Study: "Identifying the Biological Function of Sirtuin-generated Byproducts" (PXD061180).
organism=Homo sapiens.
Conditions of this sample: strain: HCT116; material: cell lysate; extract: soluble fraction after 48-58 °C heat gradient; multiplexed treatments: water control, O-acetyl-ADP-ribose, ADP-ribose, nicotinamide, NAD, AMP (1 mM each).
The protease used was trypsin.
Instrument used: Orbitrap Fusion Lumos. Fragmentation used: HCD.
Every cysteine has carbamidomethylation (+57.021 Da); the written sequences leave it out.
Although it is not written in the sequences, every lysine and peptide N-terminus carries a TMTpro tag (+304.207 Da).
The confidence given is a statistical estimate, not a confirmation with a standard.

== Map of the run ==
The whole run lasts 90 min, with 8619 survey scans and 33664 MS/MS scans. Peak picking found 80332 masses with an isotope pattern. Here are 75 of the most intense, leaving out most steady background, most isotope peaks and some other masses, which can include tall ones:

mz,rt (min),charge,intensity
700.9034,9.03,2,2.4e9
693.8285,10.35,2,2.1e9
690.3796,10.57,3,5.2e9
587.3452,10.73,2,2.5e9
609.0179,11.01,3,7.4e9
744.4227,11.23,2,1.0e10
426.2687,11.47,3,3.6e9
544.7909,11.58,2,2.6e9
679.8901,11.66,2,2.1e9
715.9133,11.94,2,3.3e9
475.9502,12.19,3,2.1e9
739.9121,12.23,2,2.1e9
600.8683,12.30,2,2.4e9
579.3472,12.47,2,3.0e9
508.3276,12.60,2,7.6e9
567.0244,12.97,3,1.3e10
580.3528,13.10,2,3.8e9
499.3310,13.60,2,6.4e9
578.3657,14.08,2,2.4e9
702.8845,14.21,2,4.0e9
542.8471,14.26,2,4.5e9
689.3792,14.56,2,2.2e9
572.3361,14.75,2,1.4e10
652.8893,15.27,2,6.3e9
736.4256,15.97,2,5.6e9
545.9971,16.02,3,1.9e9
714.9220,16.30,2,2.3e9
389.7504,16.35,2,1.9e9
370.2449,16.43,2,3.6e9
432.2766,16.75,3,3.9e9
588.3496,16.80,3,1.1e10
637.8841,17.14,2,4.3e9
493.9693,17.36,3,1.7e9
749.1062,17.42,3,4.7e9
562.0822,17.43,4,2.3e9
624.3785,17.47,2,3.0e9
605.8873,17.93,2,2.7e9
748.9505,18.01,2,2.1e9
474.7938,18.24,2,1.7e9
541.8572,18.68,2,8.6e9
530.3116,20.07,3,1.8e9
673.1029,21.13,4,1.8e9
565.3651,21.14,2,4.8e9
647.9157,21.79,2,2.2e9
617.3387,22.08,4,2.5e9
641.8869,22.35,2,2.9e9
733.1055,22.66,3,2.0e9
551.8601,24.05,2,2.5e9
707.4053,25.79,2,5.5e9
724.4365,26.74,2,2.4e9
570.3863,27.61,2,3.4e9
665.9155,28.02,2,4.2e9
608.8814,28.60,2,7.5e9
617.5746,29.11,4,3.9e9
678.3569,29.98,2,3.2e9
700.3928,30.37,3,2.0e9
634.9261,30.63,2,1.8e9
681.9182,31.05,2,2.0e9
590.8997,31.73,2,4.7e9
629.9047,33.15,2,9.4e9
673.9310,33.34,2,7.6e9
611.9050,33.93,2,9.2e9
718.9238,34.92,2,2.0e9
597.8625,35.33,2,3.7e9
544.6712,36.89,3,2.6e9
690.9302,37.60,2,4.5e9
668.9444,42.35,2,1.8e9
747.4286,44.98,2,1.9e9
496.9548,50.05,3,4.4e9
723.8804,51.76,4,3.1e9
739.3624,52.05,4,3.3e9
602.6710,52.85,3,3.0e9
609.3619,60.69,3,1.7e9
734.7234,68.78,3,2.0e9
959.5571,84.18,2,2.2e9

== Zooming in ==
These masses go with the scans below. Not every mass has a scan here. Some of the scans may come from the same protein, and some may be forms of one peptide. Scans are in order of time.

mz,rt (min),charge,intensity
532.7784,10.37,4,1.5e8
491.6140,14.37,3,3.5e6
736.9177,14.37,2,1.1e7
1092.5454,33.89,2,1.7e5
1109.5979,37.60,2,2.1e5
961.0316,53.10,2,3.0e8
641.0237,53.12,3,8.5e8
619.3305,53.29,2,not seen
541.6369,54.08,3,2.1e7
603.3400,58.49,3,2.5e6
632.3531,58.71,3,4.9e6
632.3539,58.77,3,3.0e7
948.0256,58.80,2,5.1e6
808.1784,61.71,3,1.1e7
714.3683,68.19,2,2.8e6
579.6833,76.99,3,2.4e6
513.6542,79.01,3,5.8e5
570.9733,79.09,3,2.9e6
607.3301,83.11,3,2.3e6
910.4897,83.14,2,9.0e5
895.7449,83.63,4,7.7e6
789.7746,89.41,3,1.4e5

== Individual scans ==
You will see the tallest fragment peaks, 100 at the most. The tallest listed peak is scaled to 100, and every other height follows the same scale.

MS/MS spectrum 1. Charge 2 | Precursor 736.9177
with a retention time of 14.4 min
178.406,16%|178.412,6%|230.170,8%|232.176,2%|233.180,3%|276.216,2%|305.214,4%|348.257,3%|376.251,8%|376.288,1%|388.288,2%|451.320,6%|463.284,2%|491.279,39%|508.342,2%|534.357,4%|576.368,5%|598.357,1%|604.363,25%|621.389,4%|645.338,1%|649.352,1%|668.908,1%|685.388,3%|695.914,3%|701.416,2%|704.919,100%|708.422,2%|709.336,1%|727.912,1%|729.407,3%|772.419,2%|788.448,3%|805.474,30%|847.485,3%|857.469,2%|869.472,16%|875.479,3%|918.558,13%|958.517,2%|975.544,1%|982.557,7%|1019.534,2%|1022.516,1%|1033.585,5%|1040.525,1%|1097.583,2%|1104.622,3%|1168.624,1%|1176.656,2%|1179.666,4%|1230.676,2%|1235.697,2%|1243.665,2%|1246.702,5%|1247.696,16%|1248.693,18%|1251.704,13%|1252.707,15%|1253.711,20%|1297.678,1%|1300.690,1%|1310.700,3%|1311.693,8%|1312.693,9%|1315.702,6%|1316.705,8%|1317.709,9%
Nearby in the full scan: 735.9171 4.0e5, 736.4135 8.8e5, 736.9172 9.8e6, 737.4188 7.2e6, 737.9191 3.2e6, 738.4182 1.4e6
Fragment assignments:
305.214,cleaved tag
348.257,a1
376.251,b1
451.320,y1
463.284,a2
491.279,b2
534.357,y2-CH4SO
576.368,a3
598.357,y2
604.363,b3
621.389,y3-CH4SO
685.388,y3
701.416,b4
704.919,p-CH4SO^2
708.422,y4-CH4SO
727.912,p-H2O^2
772.419,y4
788.448,b5
805.474,y5-CH4SO
847.485,a6
857.469,b6-H2O
869.472,y5
875.479,b6
918.558,y6-CH4SO
958.517,b7-CH4SO
982.557,y6
1022.516,b7
1033.585,y7-CH4SO
1097.583,y7
Best hit: ADLPSSM[Oxidation]K (99%)

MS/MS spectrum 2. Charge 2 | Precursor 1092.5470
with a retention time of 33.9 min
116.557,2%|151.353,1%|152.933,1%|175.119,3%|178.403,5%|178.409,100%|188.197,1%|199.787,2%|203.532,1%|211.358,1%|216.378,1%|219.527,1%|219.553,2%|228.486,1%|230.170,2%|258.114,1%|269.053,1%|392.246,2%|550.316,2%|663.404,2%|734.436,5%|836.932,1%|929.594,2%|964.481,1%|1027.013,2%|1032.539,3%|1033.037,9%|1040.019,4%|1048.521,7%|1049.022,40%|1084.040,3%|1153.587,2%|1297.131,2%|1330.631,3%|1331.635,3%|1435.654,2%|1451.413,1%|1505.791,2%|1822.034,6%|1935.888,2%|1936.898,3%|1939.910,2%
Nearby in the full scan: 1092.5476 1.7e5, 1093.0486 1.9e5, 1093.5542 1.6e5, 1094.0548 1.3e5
Fragment assignments: -
Best hit: no reliable match

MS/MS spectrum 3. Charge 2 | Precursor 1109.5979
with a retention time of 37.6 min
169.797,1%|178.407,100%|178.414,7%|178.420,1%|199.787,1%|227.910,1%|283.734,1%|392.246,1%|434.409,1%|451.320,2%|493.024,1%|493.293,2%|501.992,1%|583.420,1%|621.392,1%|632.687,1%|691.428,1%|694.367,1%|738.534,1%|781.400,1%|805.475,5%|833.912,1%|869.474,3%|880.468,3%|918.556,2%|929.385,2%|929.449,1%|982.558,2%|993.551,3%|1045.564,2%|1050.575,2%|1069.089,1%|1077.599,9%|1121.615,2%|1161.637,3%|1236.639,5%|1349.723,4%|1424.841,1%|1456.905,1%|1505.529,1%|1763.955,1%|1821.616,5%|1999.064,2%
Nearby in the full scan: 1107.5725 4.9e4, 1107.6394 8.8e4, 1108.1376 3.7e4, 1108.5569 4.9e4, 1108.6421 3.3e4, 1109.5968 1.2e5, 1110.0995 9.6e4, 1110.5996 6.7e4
Against scan 1, this peptide measures about 745.36 Da heavier. The peaks in common include scan 1's y1, y5 and y6. Moved by the same mass: that scan's b1 to 1121.615 (b9 here), b2 to 1236.639 (b10 here), b3 to 1349.723 (b11 here).
Fragment assignments:
392.246,b1
451.320,y1
493.293,b2
621.392,y3-CH4SO
694.367,b4
781.400,b5
805.475,y5-CH4SO
869.474,y5
880.468,b6
918.556,y6-CH4SO
982.558,y6
993.551,b7
1050.575,b8
1077.599,p-CH4SO^2
1121.615,b9
1161.637,y9-CH4SO
1236.639,b10
1349.723,b11
Best hit: STNSSVLGADLPSSM[Oxidation]K (98%)

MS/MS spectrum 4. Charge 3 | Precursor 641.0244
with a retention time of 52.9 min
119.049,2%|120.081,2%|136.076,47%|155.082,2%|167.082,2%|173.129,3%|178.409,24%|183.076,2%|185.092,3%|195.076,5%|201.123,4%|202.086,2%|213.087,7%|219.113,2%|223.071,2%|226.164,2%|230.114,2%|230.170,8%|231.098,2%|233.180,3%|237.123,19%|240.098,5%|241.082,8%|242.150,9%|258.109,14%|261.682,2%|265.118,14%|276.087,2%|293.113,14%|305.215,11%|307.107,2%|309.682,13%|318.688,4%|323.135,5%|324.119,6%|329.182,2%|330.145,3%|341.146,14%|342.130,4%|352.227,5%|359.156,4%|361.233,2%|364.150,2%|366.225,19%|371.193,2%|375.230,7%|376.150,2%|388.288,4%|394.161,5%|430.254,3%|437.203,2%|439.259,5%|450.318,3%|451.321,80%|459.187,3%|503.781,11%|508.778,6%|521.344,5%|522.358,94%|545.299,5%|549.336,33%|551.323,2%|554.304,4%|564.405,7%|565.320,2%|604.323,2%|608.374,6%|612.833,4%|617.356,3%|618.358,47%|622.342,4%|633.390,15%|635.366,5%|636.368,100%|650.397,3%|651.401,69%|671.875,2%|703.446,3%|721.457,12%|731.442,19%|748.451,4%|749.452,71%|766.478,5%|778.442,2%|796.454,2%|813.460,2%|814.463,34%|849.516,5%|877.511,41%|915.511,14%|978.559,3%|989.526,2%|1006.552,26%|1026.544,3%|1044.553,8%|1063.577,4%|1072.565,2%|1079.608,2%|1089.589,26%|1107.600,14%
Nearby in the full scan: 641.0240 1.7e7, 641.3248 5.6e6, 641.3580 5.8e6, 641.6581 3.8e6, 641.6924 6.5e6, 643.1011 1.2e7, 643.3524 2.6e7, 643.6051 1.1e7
Fragment assignments:
120.081,Imm-F
136.076,Imm-Y
173.129,internal-SL-CO
201.123,internal-SL
213.087,internal-ET-H2O
226.164,y1^2
230.114,internal-QE-CO
231.098,internal-ET
237.123,internal-TY-CO
240.098,internal-QE-H2O
242.150,internal-LQ
258.109,internal-QE
261.682,y2^2
265.118,internal-TY
293.113,internal-YE
305.215,cleaved tag
329.182,internal-SLQ
341.146,internal-QET-H2O
359.156,internal-QET
364.150,internal-YEA
371.193,internal-LQE
376.150,internal-ETY-H2O
394.161,internal-ETY
451.321,y1
521.344,a2
522.358,y2
549.336,b2
608.374,a3
618.358,b3-H2O
633.390,y3-H2O
636.368,b3
651.401,y3
721.457,a4
731.442,b4-H2O
749.452,b4
796.454,y4-H2O
814.463,y4
849.516,a5
877.511,b5
915.511,y5
978.559,a6
989.526,b6-NH3
1006.552,b6
1026.544,y6-H2O
1044.553,y6
1079.608,a7
1089.589,b7-H2O
1107.600,b7
Best hit: PFSLQETYEAK (99%)

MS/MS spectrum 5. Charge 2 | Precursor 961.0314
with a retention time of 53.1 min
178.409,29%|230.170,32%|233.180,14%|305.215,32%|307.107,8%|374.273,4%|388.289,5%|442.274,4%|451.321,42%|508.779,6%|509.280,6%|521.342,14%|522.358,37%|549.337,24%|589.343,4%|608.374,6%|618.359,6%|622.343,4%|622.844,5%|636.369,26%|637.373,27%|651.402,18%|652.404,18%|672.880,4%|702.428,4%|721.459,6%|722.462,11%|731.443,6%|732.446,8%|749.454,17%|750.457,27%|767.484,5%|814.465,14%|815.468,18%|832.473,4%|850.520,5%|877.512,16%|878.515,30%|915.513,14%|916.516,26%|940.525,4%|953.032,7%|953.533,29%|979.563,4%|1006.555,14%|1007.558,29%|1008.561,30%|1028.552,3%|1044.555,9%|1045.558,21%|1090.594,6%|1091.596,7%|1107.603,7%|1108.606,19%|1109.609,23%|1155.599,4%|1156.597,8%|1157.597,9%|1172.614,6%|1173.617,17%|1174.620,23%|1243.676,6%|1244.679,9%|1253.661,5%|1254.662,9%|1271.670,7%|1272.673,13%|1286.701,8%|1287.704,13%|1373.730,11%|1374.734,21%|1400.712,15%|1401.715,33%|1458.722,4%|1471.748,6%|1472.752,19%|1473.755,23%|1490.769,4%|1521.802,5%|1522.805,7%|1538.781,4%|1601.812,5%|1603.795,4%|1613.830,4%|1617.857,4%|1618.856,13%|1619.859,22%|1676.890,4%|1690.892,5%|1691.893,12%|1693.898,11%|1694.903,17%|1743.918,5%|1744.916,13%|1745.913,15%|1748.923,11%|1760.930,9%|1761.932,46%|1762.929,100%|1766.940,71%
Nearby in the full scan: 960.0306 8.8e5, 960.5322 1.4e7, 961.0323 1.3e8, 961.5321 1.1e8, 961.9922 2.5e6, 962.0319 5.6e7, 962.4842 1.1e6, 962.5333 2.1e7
Same neutral mass as scan 4, in a different charge state and at about the same time. The peaks in common include that scan's b6, b7, y1, y2, y3, y4, y5 and y6.
Fragment assignments:
305.215,cleaved tag
374.273,a1
451.321,y1
521.342,a2
522.358,y2
549.337,b2
608.374,a3
618.359,b3-H2O
636.369,b3
651.402,y3
721.459,a4
731.443,b4-H2O
749.454,b4
814.465,y4
877.512,b5
915.513,y5
1006.555,b6
1044.555,y6
1107.603,b7
1172.614,y7
Best hit: PFSLQETYEAK (99%)

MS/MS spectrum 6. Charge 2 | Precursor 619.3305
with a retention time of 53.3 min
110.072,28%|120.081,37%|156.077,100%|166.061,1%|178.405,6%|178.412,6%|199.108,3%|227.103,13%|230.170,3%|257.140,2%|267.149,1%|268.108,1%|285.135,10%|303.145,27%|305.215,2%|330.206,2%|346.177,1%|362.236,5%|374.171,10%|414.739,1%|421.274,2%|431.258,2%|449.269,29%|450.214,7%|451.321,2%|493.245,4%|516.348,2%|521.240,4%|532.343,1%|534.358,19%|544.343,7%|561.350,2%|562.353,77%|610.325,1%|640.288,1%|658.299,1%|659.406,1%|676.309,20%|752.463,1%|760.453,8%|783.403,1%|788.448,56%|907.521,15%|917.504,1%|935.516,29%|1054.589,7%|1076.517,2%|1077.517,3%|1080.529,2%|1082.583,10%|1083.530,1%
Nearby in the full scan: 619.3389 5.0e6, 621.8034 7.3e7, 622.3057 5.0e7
Fragment assignments:
110.072,Imm-H
120.081,Imm-F
156.077,y1
199.108,internal-PE-CO
227.103,internal-PE
285.135,y2-H2O
303.145,y2
305.215,cleaved tag
362.236,b1
374.171,internal-PEF
421.274,a2
431.258,b2-H2O
449.269,b2
450.214,y3
521.240,internal-PEFF
534.358,a3
544.343,b3-H2O
562.353,b3
610.325,p-H2O^2
658.299,y5-H2O
659.406,b4
676.309,y5
760.453,a5
788.448,b5
907.521,a6
917.504,b6-H2O
935.516,b6
1054.589,a7
1082.583,b7
Best hit: GSIPEFFH (99%)

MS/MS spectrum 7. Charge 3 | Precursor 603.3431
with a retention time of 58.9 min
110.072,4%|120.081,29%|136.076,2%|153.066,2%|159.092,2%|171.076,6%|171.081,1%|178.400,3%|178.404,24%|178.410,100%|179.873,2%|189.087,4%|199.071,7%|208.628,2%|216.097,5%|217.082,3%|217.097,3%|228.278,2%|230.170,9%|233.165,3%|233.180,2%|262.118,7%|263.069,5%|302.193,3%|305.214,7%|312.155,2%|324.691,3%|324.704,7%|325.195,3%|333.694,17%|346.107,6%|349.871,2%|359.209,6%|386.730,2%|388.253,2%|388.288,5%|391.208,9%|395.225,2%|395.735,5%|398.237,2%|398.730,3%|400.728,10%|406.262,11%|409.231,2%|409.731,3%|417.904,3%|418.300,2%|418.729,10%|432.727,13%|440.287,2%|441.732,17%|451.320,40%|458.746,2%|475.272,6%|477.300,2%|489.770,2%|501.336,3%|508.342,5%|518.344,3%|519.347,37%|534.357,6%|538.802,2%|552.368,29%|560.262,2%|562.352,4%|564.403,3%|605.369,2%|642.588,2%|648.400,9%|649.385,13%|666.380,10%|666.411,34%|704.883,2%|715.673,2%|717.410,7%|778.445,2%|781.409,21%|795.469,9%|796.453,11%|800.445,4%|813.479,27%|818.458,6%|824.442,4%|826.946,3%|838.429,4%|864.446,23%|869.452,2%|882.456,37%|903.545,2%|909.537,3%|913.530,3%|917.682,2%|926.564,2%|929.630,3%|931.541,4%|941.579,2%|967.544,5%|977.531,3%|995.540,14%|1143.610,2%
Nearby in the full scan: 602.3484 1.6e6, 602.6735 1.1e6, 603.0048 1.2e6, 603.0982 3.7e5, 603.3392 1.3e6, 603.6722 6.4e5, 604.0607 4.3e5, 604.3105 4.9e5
Fragment assignments:
120.081,Imm-F
189.087,internal-DT-CO
199.071,internal-DT-H2O
216.097,internal-NT
217.082,internal-DT
262.118,internal-FN
263.069,internal-M[Oxidation]D
305.214,cleaved tag
324.704,y3-H2O^2
325.195,y3-NH3^2
398.237,y4-H2O^2
398.730,y4-NH3^2
406.262,b1
451.320,y1
501.336,b2-H2O
519.347,b2
534.357,y2-H2O
552.368,y2
648.400,y3-H2O
649.385,y3-NH3
666.380,b3
666.411,y3
717.410,b4-CH4SO
781.409,b4
795.469,y4-H2O
796.453,y4-NH3
813.479,y4
818.458,b5-CH4SO
864.446,b5-H2O
882.456,b5
909.537,y5-NH3
926.564,y5
931.541,b6-CH4SO
967.544,a6
977.531,b6-H2O
995.540,b6
Best hit: TLM[Oxidation]DTLFNTK (99%)

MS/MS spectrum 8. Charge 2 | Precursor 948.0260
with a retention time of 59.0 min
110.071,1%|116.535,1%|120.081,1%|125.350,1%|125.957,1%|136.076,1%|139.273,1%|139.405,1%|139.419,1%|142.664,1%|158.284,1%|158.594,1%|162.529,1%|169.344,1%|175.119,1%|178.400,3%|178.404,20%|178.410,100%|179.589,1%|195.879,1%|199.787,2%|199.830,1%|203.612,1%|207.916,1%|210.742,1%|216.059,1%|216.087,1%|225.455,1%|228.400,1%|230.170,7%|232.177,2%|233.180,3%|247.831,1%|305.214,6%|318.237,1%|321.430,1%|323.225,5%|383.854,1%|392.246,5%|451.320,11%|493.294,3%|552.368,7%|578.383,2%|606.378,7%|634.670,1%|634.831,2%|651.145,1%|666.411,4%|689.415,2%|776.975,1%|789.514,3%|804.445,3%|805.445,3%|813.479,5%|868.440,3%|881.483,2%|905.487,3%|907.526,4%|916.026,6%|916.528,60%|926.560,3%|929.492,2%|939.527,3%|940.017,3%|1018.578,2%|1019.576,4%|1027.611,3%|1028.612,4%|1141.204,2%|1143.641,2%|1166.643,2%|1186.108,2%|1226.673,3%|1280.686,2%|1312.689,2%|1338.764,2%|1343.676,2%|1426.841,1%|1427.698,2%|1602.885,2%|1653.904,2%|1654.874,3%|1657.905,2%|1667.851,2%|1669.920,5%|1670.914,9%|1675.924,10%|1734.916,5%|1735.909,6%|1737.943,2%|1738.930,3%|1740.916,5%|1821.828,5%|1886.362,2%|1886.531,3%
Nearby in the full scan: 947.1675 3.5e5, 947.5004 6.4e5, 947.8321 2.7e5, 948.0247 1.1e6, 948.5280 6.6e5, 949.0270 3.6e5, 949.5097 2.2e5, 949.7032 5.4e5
Against scan 7, the neutral mass is about 87.03 Da heavier. Recurring here: that scan's y1, y2, y3, y4 and y5. Moved by the same mass: scan 7's b1 to 493.294 (b2 here), b2 to 606.378 (b3 here), b4 to 868.440 (b5 here).
Fragment assignments:
120.081,Imm-F
305.214,cleaved tag
392.246,b1
451.320,y1
493.294,b2
552.368,y2
578.383,a3
606.378,b3
666.411,y3
689.415,b4-CH4SO
804.445,b5-CH4SO
813.479,y4
868.440,b5
905.487,b6-CH4SO
916.026,p-CH4SO^2
926.560,y5
1018.578,b7-CH4SO
1027.611,y6
1338.764,y9-CH4SO
1343.676,b9
1427.698,b10-NH3
Best hit: STLM[Oxidation]DTLFNTK (90%)

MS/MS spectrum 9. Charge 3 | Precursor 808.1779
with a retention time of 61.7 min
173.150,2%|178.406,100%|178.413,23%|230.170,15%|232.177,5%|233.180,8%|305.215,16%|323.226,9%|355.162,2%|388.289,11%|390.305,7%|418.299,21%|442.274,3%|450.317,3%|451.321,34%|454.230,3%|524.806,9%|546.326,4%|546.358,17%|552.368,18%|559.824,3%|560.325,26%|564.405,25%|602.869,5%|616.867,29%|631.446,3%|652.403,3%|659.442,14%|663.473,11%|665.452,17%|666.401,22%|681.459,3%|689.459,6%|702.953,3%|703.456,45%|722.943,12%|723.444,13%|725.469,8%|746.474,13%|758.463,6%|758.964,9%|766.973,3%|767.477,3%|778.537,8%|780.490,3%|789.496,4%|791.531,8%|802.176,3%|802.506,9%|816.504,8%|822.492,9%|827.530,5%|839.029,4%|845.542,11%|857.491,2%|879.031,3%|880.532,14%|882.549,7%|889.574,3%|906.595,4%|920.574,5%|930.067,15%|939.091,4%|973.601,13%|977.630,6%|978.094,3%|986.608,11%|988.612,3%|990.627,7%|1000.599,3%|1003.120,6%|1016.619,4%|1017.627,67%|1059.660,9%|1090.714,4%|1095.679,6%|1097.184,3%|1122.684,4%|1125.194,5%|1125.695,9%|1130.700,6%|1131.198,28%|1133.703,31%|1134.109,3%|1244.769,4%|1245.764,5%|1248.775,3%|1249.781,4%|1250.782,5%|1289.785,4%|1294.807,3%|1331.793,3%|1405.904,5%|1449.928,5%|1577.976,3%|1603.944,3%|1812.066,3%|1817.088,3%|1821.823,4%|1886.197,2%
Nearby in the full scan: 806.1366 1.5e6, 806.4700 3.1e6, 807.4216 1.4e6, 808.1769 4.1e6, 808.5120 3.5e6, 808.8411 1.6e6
Fragment assignments:
305.215,cleaved tag
355.162,internal-PEQ
390.305,a1
418.299,b1
451.321,y1
454.230,internal-PEQV
546.358,b2
564.405,y2
631.446,a3
659.442,b3
663.473,y3
703.456,b7^2
725.469,y7^2
746.474,b4
780.490,y8-H2O^2
789.496,y8^2
791.531,y4
802.176,p-H2O^3
802.506,p-NH3^3
816.504,b9^2
827.530,b5-H2O
839.029,y9^2
845.542,b5
880.532,b10^2
882.549,y10^2
920.574,y5
930.067,b11^2
939.091,y11^2
973.601,b6
978.094,b12-NH3^2
986.608,b12^2
1000.599,y6-NH3
1003.120,y12^2
1017.627,y6
1405.904,b7
1449.928,y7
1577.976,y8
Best hit: LQLSVQKPEQVIK (99%)

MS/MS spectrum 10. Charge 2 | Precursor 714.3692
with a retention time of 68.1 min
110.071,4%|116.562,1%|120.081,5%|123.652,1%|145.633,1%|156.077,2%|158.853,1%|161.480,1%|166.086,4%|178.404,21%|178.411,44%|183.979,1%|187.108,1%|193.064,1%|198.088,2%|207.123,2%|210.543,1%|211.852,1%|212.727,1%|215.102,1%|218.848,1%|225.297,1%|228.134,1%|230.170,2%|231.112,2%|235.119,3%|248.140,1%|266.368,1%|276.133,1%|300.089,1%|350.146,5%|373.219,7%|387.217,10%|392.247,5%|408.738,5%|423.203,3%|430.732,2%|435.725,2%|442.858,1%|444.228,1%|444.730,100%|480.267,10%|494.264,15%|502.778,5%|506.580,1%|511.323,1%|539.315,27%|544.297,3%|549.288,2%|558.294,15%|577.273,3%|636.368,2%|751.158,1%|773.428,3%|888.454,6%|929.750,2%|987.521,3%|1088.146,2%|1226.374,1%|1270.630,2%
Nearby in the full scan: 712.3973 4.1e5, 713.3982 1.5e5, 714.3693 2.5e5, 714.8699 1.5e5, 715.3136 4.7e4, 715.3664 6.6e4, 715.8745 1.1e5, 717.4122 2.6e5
Fragment assignments:
110.071,Imm-H
120.081,Imm-F
166.086,y1
187.108,internal-DV-CO
207.123,internal-PH-CO
215.102,internal-DV
228.134,internal-VQ
235.119,internal-PH
248.140,internal-QF-CO
276.133,internal-QF
350.146,internal-PHD
387.217,b4^2
392.247,b1
423.203,y3-H2O
435.725,b5-H2O^2
444.730,b5^2
494.264,b6^2
511.323,a2
539.315,b2
549.288,b7-H2O^2
558.294,b7^2
577.273,internal-PHDVQ
636.368,b3
773.428,b4
888.454,b5
987.521,b6
Best hit: SFPHDVQFF (99%)

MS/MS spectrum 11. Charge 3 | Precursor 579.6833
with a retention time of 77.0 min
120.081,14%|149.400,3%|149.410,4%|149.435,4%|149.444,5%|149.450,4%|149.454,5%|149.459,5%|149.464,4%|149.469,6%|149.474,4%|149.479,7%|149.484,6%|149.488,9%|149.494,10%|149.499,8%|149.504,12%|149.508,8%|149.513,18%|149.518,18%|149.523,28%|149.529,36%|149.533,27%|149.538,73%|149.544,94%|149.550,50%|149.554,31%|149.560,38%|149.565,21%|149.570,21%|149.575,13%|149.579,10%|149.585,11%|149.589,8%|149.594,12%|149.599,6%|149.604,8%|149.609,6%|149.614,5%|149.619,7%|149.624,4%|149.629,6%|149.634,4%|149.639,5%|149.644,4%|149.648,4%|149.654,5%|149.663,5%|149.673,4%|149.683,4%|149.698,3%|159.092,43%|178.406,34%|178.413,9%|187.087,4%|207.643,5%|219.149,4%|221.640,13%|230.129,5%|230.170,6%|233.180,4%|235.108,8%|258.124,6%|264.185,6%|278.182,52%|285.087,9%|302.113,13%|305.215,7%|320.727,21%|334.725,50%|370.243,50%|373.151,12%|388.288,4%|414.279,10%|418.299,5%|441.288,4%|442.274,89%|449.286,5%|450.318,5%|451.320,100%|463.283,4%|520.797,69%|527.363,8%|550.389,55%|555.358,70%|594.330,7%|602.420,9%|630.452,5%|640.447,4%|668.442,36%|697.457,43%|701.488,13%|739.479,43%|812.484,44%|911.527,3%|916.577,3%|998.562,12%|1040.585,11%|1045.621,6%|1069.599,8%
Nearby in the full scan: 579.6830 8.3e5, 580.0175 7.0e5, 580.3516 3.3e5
Fragment assignments:
120.081,Imm-F
159.092,Imm-W
221.640,b1^2
230.129,internal-AW-CO
258.124,internal-AW
278.182,b2^2
302.113,internal-WD
305.215,cleaved tag
334.725,b3^2
370.243,b4^2
373.151,internal-AWD
414.279,a1
442.274,b1
451.320,y1
463.283,b5^2
520.797,b6^2
527.363,a2
550.389,y2
555.358,b2
594.330,b7^2
640.447,a3
668.442,b3
697.457,y3
739.479,b4
812.484,y4
998.562,y5
1040.585,b6
1069.599,y6
Best hit: HLLAWDFVK (99%)

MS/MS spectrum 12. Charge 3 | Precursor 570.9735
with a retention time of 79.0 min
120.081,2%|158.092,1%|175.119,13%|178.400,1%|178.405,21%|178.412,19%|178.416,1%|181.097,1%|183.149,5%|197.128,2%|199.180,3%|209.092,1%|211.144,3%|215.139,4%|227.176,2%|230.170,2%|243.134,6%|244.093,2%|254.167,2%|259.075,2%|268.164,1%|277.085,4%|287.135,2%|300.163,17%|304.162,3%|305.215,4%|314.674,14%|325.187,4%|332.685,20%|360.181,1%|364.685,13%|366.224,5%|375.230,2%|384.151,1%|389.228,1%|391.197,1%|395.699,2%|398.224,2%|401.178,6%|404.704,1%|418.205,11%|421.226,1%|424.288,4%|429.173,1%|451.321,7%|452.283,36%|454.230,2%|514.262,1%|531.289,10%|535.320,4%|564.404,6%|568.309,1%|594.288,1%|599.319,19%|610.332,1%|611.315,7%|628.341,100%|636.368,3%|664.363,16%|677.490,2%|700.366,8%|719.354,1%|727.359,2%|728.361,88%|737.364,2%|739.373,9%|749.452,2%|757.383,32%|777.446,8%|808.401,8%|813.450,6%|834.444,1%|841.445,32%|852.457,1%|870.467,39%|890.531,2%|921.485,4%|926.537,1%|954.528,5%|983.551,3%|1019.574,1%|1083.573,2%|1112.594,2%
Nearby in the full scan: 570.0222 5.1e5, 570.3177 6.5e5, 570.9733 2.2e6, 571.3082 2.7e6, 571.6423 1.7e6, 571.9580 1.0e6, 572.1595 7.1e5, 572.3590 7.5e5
Fragment assignments:
120.081,Imm-F
158.092,y1-NH3
175.119,y1
183.149,internal-PL-CO
199.180,internal-LL-CO
211.144,internal-PL
215.139,internal-EL-CO
227.176,internal-LL
243.134,internal-EL
244.093,internal-NE
259.075,internal-M[Oxidation]E-H2O
277.085,internal-M[Oxidation]E
287.135,y2-NH3
304.162,y2
305.215,cleaved tag
314.674,y5^2
325.187,internal-PLN
401.178,y3-NH3
418.205,y3
424.288,a1
452.283,b1
454.230,internal-EPLN
514.262,y4-NH3
531.289,y4
535.320,b2-CH4SO
599.319,b2
610.332,y5-H2O
611.315,y5-NH3
628.341,y5
664.363,b3-CH4SO
700.366,a3
728.361,b3
739.373,y6-H2O
757.383,y6
777.446,b4-CH4SO
813.450,a4
841.445,b4
852.457,y7-H2O
870.467,y7
890.531,b5-CH4SO
926.537,a5
954.528,b5
983.551,y8
1019.574,b6-CH4SO
1083.573,b6
1112.594,y9
Best hit: FM[Oxidation]ELLEPLNER (99%)

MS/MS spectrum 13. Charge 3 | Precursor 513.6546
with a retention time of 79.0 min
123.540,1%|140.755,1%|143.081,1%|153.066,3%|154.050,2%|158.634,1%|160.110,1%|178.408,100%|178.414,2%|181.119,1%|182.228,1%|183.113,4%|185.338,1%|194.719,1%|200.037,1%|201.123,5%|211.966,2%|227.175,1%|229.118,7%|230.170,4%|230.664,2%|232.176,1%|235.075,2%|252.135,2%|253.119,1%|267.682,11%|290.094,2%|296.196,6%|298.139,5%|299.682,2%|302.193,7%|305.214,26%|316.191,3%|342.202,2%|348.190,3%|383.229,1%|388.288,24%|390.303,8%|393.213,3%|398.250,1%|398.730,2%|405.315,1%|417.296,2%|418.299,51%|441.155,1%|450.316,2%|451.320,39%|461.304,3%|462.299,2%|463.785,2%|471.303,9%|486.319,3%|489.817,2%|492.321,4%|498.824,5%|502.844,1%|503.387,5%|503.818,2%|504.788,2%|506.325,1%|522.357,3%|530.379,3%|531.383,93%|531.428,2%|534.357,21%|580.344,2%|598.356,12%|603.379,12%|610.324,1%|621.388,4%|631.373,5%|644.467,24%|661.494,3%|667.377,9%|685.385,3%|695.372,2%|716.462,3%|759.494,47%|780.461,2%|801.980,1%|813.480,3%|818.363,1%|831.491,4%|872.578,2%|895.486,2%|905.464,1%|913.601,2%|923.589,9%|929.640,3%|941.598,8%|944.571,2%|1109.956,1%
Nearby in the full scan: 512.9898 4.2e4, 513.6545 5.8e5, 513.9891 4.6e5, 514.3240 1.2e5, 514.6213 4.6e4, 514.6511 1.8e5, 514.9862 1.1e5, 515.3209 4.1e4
Fragment assignments:
183.113,internal-LS[Dehydrated]
201.123,internal-LD-CO
227.175,internal-IL
229.118,internal-LD
267.682,y2-CH4SO^2
298.139,internal-DLS[Dehydrated]
299.682,y2^2
305.214,cleaved tag
342.202,internal-ILD
390.303,a1
418.299,b1
451.320,y1
492.321,p-CH4SO^3
503.387,a2
504.788,y6^2
531.383,b2
534.357,y2-CH4SO
580.344,y2-H2O
598.356,y2
603.379,y3-CH4SO
644.467,b3
667.377,y3
716.462,y4-CH4SO
759.494,b4
780.461,y4
831.491,y5-CH4SO
872.578,b5
895.486,y5
913.601,a6
923.589,b6-H2O
941.598,b6
944.571,y6-CH4SO
Best hit: LILDLS[Dehydrated]M[Oxidation]K (90%)

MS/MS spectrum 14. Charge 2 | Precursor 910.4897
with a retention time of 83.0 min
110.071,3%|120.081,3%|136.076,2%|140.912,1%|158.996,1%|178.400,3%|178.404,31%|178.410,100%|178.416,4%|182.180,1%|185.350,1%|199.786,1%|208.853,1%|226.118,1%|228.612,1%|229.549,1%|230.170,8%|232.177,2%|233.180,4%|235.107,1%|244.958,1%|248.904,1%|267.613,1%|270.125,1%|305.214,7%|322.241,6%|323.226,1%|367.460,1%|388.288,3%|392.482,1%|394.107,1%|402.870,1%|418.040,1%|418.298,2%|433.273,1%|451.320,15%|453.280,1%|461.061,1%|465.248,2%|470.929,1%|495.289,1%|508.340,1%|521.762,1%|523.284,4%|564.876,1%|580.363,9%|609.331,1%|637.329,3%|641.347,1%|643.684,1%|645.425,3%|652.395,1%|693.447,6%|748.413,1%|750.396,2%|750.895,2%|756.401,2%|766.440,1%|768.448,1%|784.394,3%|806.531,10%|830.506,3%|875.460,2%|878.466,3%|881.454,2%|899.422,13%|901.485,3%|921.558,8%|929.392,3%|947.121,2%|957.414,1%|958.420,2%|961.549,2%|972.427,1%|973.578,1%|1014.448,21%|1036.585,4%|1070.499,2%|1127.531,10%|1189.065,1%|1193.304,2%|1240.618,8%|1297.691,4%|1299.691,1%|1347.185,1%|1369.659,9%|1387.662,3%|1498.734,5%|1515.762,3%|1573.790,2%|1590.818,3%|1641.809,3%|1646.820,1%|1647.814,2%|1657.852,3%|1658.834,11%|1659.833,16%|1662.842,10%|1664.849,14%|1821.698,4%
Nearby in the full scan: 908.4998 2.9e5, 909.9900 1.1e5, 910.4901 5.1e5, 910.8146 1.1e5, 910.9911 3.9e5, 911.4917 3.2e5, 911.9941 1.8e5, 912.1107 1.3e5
Fragment assignments:
120.081,Imm-F
305.214,cleaved tag
451.320,y1
495.289,a1
523.284,b1
580.363,y2
609.331,a2
637.329,b2
693.447,y3
756.401,a3
784.394,b3
806.531,y4
899.422,b4
901.485,p-H2O^2
921.558,y5
1014.448,b5
1036.585,y6
1127.531,b6
1240.618,b7
1297.691,y8
1369.659,b8
Best hit: W[Dioxidation]NFDDLLEK (90%)

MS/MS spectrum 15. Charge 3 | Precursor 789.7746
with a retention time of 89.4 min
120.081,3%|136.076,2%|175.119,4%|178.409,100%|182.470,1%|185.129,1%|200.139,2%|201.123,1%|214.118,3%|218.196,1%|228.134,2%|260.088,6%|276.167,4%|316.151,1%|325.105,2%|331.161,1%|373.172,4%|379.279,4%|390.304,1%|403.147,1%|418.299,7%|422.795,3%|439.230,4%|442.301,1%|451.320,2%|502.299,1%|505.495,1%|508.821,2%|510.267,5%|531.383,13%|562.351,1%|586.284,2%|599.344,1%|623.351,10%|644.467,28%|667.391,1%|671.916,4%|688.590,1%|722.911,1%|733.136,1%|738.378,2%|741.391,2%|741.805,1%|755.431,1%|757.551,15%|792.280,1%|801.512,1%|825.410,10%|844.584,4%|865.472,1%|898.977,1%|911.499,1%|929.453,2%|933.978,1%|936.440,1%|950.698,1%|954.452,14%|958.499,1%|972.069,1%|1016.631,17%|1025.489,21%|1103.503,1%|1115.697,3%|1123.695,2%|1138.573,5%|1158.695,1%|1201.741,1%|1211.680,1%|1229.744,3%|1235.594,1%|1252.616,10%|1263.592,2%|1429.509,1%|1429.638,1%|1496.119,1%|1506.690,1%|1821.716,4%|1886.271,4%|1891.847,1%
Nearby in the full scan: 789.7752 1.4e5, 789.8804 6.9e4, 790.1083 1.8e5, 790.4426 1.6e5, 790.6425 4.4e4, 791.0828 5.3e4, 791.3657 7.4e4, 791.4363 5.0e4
Fragment assignments:
136.076,Imm-Y
175.119,y1
185.129,internal-LA
200.139,internal-NL-CO
201.123,internal-LS
214.118,internal-VN
228.134,internal-NL
260.088,internal-SGD
276.167,y2
316.151,internal-SDL
373.172,internal-LSGD
390.304,a1
403.147,internal-AESD
418.299,b1
439.230,y3
510.267,y4
531.383,b2
623.351,y5
644.467,b3
738.378,y6
757.551,b4
825.410,y7
844.584,b5
936.440,y8-H2O
954.452,y8
1016.631,b7
1025.489,y9
1115.697,b8
1138.573,y10
1201.741,a9
1229.744,b9
1235.594,y11-NH3
1252.616,y11
Best hit: ILILSGDVNLAESDLAYTR (99%)

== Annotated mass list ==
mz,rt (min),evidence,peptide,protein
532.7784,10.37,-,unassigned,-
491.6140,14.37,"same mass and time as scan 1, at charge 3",ADLPSSM[Oxidation]K,TCOF1
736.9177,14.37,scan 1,ADLPSSM[Oxidation]K,TCOF1
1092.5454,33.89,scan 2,unassigned,-
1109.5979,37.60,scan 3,STNSSVLGADLPSSM[Oxidation]K,TCOF1
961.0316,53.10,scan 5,PFSLQETYEAK,SEPTIN6 (or a close relative)
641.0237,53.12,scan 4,PFSLQETYEAK,SEPTIN6 (or a close relative)
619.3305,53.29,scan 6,GSIPEFFH,AASDHPPT
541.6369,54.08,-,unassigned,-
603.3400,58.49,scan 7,TLM[Oxidation]DTLFNTK,SEPTIN6 (or a close relative)
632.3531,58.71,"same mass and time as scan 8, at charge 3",STLM[Oxidation]DTLFNTK,SEPTIN6 (or a close relative)
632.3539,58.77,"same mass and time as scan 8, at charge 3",STLM[Oxidation]DTLFNTK,SEPTIN6 (or a close relative)
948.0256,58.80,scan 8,STLM[Oxidation]DTLFNTK,SEPTIN6 (or a close relative)
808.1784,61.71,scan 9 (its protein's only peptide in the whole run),LQLSVQKPEQVIK,MED28 (rests on one peptide)
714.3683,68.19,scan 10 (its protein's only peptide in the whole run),SFPHDVQFF,RIC8A (rests on one peptide)
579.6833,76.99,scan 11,HLLAWDFVK,LNPEP
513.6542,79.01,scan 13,LILDLS[Dehydrated]M[Oxidation]K,SMS
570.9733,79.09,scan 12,FM[Oxidation]ELLEPLNER,SPTBN1
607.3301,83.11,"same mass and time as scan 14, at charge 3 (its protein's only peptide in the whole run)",W[Dioxidation]NFDDLLEK,DRG1 (rests on one peptide)
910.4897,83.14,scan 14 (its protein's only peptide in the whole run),W[Dioxidation]NFDDLLEK,DRG1 (rests on one peptide)
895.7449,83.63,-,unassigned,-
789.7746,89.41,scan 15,ILILSGDVNLAESDLAYTR,SMS

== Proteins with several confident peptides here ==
- Scans 1 and 3: 2 peptides of Treacle protein (TCOF1, Q13428). These scans cover residues 107-122 of its 1488 residues.
- Scans 4, 5, 7 and 8: 3 peptides of Septin-6 (SEPTIN6, Q14141). These scans cover residues 56-66 and 317-327 of its 434 residues. Each could also come from a close relative.
- Scans 13 and 15: 2 peptides of Spermine synthase (SMS, P52788). These scans cover residues 161-179 and 297-304 of its 366 residues.